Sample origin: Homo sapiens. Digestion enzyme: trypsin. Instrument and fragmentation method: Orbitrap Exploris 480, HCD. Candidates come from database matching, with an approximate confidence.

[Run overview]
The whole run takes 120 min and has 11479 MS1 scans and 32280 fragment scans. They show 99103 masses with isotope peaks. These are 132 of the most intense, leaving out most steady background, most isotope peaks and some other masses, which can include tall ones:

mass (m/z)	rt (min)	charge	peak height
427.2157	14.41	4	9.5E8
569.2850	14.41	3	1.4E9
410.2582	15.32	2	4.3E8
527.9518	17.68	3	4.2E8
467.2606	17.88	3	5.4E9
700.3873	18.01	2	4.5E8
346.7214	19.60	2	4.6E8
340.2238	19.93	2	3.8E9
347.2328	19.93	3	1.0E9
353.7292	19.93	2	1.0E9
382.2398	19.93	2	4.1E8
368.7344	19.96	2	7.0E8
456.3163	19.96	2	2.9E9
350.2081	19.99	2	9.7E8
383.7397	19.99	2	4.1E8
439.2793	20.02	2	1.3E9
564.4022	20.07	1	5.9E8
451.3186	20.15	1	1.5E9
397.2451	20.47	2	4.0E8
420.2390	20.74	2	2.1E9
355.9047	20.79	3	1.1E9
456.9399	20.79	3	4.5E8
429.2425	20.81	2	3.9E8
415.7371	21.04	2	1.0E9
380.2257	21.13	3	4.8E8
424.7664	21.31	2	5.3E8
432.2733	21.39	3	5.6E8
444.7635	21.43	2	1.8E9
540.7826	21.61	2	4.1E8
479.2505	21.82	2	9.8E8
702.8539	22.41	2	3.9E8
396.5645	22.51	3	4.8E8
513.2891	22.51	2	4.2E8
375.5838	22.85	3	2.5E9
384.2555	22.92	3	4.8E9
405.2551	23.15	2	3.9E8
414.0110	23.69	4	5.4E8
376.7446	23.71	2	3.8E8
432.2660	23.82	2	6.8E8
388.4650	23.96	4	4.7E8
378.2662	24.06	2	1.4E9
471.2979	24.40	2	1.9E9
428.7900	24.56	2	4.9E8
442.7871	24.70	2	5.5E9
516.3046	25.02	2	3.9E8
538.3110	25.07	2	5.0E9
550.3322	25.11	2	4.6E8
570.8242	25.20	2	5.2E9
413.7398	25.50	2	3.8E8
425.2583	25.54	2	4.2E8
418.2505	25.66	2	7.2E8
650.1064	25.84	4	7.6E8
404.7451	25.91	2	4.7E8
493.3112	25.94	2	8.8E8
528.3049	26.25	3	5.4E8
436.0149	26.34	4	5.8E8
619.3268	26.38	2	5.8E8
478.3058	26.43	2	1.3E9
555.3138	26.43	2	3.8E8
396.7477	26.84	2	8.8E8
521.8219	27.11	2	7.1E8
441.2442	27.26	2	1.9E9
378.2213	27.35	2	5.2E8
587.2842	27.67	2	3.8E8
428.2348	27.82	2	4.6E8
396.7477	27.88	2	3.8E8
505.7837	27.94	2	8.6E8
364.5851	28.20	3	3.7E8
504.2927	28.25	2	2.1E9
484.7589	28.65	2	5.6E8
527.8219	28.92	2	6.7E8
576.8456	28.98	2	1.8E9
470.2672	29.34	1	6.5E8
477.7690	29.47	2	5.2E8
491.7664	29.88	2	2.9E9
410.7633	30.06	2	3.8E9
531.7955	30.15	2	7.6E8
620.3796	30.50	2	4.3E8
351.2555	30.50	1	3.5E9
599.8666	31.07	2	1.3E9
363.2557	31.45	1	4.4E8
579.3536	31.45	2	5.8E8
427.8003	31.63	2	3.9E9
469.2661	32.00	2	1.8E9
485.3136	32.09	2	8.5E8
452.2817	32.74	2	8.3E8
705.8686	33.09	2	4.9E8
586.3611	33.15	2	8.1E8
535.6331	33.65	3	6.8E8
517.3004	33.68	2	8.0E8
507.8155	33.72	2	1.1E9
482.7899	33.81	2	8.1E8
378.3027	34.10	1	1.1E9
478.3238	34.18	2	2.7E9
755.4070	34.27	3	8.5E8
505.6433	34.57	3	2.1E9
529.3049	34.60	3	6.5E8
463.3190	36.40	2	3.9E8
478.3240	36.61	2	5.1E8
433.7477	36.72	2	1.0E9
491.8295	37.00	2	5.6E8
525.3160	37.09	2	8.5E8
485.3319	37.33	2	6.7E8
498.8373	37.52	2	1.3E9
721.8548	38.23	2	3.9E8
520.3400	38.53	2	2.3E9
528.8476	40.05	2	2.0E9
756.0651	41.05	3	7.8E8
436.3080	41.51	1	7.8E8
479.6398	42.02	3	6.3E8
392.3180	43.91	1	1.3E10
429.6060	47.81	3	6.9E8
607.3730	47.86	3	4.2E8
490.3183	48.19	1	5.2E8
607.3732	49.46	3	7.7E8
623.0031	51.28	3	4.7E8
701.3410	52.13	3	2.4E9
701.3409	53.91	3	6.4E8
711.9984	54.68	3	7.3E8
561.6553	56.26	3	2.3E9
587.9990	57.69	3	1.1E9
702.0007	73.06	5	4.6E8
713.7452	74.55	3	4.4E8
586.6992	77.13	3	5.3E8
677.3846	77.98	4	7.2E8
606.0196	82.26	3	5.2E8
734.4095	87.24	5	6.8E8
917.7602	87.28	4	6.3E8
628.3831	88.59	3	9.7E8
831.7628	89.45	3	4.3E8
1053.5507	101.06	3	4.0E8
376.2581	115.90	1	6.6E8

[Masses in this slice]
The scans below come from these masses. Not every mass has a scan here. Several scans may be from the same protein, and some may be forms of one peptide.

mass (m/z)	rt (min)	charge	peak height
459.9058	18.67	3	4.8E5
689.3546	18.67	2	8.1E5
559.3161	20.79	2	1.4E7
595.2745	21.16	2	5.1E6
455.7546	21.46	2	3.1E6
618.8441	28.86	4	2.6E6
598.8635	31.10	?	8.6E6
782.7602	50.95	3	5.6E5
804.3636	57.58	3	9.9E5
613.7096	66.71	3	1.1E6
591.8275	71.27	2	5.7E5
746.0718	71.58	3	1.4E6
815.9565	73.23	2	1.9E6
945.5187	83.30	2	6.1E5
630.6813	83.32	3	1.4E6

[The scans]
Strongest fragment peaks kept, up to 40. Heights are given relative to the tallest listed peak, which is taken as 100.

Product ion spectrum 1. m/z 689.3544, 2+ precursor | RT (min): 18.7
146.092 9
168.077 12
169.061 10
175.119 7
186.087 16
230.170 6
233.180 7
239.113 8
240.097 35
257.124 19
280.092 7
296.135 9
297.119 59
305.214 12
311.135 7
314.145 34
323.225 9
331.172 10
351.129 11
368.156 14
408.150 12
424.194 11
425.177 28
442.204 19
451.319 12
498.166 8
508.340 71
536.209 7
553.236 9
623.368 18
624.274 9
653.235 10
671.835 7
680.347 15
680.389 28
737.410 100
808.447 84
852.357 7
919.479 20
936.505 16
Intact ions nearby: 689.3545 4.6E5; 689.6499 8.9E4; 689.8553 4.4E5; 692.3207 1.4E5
Explained peaks: y1 +K[TMTpro] = 451.319, y2 +G = 508.340, y3 +D = 623.368, y4 +G = 680.389, y5 +G = 737.410, y6 +A = 808.447, y7 +Q = 936.505, b2 +QG = 186.087, b3 +Q = 314.145, b4 +Q = 442.204, y7-NH3 = 919.479, b2-H2O = 168.077, b2-NH3 = 169.061, b3-H2O = 296.135, b3-NH3 = 297.119, b4-H2O = 424.194, b4-NH3 = 425.177, b5-NH3 = 553.236, b6-NH3 = 624.274, b9-H2O = 852.357, precursor-H2O++ = 680.347, internal QQ = 257.124, whole tag = 305.214
Putative peptide: QGQQQAGGDGK[TMTpro] (prob. 99%)
Protein: a variant or close relative of Heterogeneous nuclear ribonucleoprotein U (HNRNPU, Q00839)

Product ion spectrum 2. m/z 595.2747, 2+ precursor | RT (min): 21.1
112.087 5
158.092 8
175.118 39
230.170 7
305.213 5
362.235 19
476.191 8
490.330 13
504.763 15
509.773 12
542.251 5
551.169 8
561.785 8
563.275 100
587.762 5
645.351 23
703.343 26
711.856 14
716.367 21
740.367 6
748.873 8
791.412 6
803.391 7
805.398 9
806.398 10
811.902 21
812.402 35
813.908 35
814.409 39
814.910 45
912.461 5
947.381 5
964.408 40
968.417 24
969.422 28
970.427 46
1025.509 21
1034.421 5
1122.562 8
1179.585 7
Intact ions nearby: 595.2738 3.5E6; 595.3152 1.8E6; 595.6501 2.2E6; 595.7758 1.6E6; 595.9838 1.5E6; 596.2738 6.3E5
Explained peaks: y1 +R = 175.118, b1 +[TMTpro]-G = 362.235, y1-NH3 = 158.092, precursor-CH4SO++ = 563.275, imm(R-NH3) = 112.087, whole tag = 305.213
Putative peptide: [TMTpro]-GM[Oxidation]VC[Carbamidomethyl]SC[Carbamidomethyl]R (prob. 90%)
Protein: Defensin alpha 4 (DEFA4, P12838)

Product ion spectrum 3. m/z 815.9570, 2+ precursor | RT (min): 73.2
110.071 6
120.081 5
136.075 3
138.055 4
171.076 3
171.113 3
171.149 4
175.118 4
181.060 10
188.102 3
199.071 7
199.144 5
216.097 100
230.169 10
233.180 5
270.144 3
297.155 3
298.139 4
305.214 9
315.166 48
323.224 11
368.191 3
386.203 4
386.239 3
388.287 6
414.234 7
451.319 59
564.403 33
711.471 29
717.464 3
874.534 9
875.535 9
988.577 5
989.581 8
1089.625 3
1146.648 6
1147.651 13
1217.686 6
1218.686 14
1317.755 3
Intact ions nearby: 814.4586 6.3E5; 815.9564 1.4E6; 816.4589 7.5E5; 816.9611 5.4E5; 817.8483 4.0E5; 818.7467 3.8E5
Explained peaks: y1 +K[TMTpro] = 451.319, y2 +I = 564.403, y3 +F = 711.471, y4 +Y = 874.534, y5 +N = 988.577, y6 +T = 1089.625, y7 +G = 1146.648, y8 +A = 1217.686, b2 +SQ = 216.097, b3 +V = 315.166, b4 +V = 414.234, b2-NH3 = 199.071, b3-H2O = 297.155, b3-NH3 = 298.139, a2 = 188.102, a4 = 386.239, internal VA = 171.113, internal VV-CO = 171.149, internal VV = 199.144, imm(F) = 120.081, imm(Y) = 136.075, whole tag = 305.214, y4 isotope = 875.535
Putative peptide: SQVVAGTNYFIK[TMTpro] (prob. 99%)
Protein: Cystatin-B (CSTB, P04080)

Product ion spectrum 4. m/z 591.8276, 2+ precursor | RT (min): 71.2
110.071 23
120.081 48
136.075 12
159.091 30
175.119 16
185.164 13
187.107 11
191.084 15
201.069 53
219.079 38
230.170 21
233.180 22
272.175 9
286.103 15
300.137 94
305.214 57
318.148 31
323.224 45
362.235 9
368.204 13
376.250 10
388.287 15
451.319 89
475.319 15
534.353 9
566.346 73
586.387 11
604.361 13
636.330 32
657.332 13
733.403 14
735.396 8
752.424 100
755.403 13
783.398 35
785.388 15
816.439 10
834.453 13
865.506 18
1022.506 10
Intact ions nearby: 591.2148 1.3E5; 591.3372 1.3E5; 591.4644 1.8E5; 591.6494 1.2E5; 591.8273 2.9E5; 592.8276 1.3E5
Explained peaks: y1 +K[TMTpro] = 451.319, y2 +D = 566.346, y3 +W = 752.424, y4 +I = 865.506, b2 +MS = 219.079, b3 +V = 318.148, y3-NH3 = 735.396, b2-H2O = 201.069, b3-H2O = 300.137, a2 = 191.084, internal SV = 187.107, imm(W) = 159.091, whole tag = 305.214
Putative peptide: MSVIWDK[TMTpro] (prob. 99%)
Protein: Dihydropyrimidinase-related protein 2 (DPYSL2, Q16555) (or a close relative)

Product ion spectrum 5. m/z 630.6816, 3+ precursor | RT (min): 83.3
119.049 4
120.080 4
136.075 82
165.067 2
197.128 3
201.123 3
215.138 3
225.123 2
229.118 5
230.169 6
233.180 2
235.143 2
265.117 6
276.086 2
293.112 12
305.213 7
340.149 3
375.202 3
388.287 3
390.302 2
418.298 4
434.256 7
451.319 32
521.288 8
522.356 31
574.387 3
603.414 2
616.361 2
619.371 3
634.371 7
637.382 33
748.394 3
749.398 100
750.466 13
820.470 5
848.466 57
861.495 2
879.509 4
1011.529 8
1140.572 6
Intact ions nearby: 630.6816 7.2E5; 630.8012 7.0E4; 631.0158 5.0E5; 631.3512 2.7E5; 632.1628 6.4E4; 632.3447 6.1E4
Explained peaks: y1 +K[TMTpro] = 451.319, y2 +A = 522.356, y3 +D = 637.382, y4 +L = 750.466, y5 +E = 879.509, b1 +[TMTpro]-E = 434.256, b2 +S = 521.288, b3 +L = 634.371, b4 +D = 749.398, b5 +V = 848.466, b6 +Y = 1011.529, b7 +E = 1140.572, y3-H2O = 619.371, y5-H2O = 861.495, b3-H2O = 616.361, a5 = 820.470, internal SL = 201.123, internal LD = 229.118, internal YE-CO = 265.117, internal YE = 293.112, imm(Y) = 136.075, whole tag = 305.213
Putative peptide: [TMTpro]-ESLDVYELDAK[TMTpro] (prob. 99%)
Protein: Acid ceramidase (ASAH1, Q13510)

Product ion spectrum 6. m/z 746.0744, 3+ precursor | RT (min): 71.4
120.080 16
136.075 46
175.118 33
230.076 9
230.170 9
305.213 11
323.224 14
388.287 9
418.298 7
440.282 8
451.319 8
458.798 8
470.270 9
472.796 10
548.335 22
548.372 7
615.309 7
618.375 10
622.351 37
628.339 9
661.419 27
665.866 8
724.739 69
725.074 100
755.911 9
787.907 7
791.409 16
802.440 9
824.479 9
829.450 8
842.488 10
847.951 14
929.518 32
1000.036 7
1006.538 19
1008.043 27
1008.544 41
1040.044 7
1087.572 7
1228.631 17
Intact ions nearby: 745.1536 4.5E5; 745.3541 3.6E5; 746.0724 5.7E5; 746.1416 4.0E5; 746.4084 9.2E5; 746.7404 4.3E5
Explained peaks: y1 +R = 175.118, b1 +[TMTpro]-I = 418.298, b5++ = 472.796, b8++ +PSD = 622.351, b9++ +S = 665.866, b11++ +PM[Oxidation] = 787.907, y7-CH4SO = 842.488, y8-CH4SO = 929.518, y11-CH4SO = 1228.631, precursor-CH4SO+++ = 724.739, imm(F) = 120.080, whole tag = 305.213, precursor-CH4SO+++ isotope = 725.074
Putative peptide: [TMTpro]-IIRQEPSDSPM[Oxidation]FIINR (prob. 90%)
Protein: Desmoglein-1 (DSG1, Q02413), a common contaminant

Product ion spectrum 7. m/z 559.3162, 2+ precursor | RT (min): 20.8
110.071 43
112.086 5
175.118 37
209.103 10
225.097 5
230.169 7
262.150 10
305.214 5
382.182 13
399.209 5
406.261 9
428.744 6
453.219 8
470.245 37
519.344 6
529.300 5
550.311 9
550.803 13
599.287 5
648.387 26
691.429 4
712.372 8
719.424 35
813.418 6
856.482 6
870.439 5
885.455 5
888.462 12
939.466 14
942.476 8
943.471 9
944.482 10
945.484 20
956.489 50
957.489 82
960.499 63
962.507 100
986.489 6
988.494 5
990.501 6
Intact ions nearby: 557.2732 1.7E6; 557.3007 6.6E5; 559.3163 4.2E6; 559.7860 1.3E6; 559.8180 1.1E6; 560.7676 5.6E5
Explained peaks: y1 +R = 175.118, y2 +S = 262.150, y3 +H = 399.209, y4 +A = 470.245, y5 +E = 599.287, y6 +I = 712.372, b1 +[TMTpro]-T = 406.261, b2 +I = 519.344, b3 +E = 648.387, b4 +A = 719.424, b5 +H = 856.482, b5++ = 428.744, y3-NH3 = 382.182, y4-NH3 = 453.219, a4 = 691.429, precursor-H2O++ = 550.311, precursor-NH3++ = 550.803, imm(H) = 110.071, imm(R-NH3) = 112.086, whole tag = 305.214
Putative peptide: [TMTpro]-TIEAHSR (prob. 99%)
Protein: Dihydropyrimidinase-related protein 2 (DPYSL2, Q16555)

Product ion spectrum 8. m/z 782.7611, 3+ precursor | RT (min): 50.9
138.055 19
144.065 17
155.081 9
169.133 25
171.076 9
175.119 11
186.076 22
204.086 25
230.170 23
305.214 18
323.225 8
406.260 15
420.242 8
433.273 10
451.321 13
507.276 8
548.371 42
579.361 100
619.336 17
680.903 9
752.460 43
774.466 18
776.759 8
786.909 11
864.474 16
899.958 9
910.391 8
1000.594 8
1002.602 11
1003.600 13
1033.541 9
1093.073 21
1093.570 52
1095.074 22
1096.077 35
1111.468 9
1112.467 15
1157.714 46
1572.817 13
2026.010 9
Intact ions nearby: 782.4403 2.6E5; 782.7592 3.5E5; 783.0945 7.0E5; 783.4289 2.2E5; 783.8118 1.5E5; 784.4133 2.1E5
Explained peaks: y1 +K[TMTpro] = 451.321, y2 +P = 548.371, y4 +PE = 774.466, y13++ = 864.474, b1 +[TMTpro]-Q = 433.273, b3 +AD = 619.336, b12 = 1572.817, b12++ = 786.909, b14++ +PE = 899.958, b6-NH3 = 1033.541, precursor-H2O+++ = 776.759, whole tag = 305.214
Putative peptide: [TMTpro]-QADFQRPPGAAEPEPK[TMTpro] (prob. 90%)
Protein: Leukocyte immunoglobulin-like receptor subfamily B member 4 (LILRB4, Q8NHJ6)

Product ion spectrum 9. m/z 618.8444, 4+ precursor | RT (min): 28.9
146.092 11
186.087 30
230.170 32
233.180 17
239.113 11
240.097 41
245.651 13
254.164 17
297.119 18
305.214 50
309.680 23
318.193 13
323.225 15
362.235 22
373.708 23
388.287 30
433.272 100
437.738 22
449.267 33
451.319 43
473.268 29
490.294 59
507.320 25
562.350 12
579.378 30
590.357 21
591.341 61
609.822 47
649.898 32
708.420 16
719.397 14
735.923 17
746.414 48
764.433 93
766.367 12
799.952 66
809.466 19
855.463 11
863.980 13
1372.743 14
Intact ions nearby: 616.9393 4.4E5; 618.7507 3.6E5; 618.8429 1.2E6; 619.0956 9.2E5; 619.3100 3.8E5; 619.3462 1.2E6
Explained peaks: y1 +K[TMTpro] = 451.319, y2 +Q = 579.378, y3 +E = 708.420, y4 +T = 809.466, y6++ +GK[TMTpro] = 649.898, y8++ +GD = 735.923, y9++ +G = 764.433, y10++ +A = 799.952, y11++ +Q = 863.980, b1 +[TMTpro]-Q = 433.272, b2 +G = 490.294, b4 +QQ = 746.414, y2-NH3 = 562.350, y11-NH3++ = 855.463, b2-NH3 = 473.268, a3 = 590.357, internal GQ = 186.087, whole tag = 305.214
Putative peptide: [TMTpro]-QGQQQAGGDGK[TMTpro]TEQK[TMTpro] (prob. 99%)
Protein: a variant or close relative of Heterogeneous nuclear ribonucleoprotein U (HNRNPU, Q00839)

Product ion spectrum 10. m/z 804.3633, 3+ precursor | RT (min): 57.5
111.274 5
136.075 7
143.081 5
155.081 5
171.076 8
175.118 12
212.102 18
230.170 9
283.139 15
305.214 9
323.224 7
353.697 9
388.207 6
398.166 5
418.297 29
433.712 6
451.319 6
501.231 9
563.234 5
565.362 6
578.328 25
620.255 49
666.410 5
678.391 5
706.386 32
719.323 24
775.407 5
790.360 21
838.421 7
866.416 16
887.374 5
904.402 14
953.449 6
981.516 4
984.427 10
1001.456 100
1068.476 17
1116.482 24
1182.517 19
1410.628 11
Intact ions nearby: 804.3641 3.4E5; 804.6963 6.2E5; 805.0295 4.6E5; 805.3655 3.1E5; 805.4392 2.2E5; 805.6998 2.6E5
Explained peaks: y1 +R = 175.118, y4 +NC[Carbamidomethyl]N = 563.234, y5 +G = 620.255, y6 +V = 719.323, y7 +A = 790.360, y8 +N = 904.402, y9 +P = 1001.456, y9++ = 501.231, y10 +D = 1116.482, b1 +[TMTpro]-L = 418.297, b2 +C[Carbamidomethyl] = 578.328, b3 +Q = 706.386, b4 +C[Carbamidomethyl] = 866.416, b5 +S = 953.449, b6 +D = 1068.476, b7 +N = 1182.517, b9 +ID = 1410.628, y8-NH3 = 887.374, y9-NH3 = 984.427, a3 = 678.391, a4 = 838.421, internal PN = 212.102, internal PNA = 283.139, internal DPNA = 398.166, whole tag = 305.214
Putative peptide: [TMTpro]-LC[Carbamidomethyl]QC[Carbamidomethyl]SDNIDPNAVGNC[Carbamidomethyl]NR (prob. 99%)
Protein: Laminin subunit gamma-1 (LAMC1, P11047)

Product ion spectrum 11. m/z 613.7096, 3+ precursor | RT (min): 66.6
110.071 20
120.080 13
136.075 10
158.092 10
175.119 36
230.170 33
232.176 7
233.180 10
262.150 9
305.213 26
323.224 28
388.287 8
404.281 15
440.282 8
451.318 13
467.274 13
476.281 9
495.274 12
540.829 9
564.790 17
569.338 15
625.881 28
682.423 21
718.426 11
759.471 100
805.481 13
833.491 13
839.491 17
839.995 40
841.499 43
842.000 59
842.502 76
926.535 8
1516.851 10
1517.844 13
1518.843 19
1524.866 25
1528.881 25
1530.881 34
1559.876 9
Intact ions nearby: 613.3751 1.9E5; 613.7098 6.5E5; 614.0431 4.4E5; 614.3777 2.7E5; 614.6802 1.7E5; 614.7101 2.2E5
Explained peaks: y1 +R = 175.119, y2 +S = 262.150, y4 +LT = 476.281, y7 +GLI = 759.471, y10++ +EK[TMTpro]D = 718.426, b1 +[TMTpro]-V = 404.281, b4++ +EK[TMTpro]D = 540.829, b5++ +G = 569.338, b6++ +L = 625.881, b7++ +I = 682.423, y1-NH3 = 158.092, whole tag = 305.213
Putative peptide: [TMTpro]-VEK[TMTpro]DGLILTSR (prob. 99%)
Protein: Parkinson disease protein 7 (PARK7, Q99497)

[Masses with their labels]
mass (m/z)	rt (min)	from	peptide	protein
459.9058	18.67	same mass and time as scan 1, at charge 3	QGQQQAGGDGK[TMTpro]	a variant or close relative of HNRNPU
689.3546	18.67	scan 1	QGQQQAGGDGK[TMTpro]	a variant or close relative of HNRNPU
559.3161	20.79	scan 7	[TMTpro]-TIEAHSR	DPYSL2
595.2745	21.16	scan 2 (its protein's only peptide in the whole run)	[TMTpro]-GM[Oxidation]VC[Carbamidomethyl]SC[Carbamidomethyl]R	DEFA4 (rests on one peptide)
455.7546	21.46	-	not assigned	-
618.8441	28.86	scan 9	[TMTpro]-QGQQQAGGDGK[TMTpro]TEQK[TMTpro]	a variant or close relative of HNRNPU
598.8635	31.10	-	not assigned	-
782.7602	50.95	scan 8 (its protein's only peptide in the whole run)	[TMTpro]-QADFQRPPGAAEPEPK[TMTpro]	LILRB4 (rests on one peptide)
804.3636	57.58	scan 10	[TMTpro]-LC[Carbamidomethyl]QC[Carbamidomethyl]SDNIDPNAVGNC[Carbamidomethyl]NR	LAMC1
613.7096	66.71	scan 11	[TMTpro]-VEK[TMTpro]DGLILTSR	PARK7
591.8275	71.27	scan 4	MSVIWDK[TMTpro]	DPYSL2 (or a close relative)
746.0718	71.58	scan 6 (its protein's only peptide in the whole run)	[TMTpro]-IIRQEPSDSPM[Oxidation]FIINR	DSG1, a contaminant (rests on one peptide)
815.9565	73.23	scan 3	SQVVAGTNYFIK[TMTpro]	CSTB
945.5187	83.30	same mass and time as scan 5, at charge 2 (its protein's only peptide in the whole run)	[TMTpro]-ESLDVYELDAK[TMTpro]	ASAH1 (rests on one peptide)
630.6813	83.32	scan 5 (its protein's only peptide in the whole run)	[TMTpro]-ESLDVYELDAK[TMTpro]	ASAH1 (rests on one peptide)

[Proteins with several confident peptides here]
- Scans 1 and 9: 2 peptides of Heterogeneous nuclear ribonucleoprotein U (HNRNPU, Q00839) or of its close relatives.
- Scans 4 and 7: 2 peptides of Dihydropyrimidinase-related protein 2 (DPYSL2, Q16555). These scans cover residues 57-63 and 362-368 of its 572 residues. 1 of the peptides could also come from a close relative.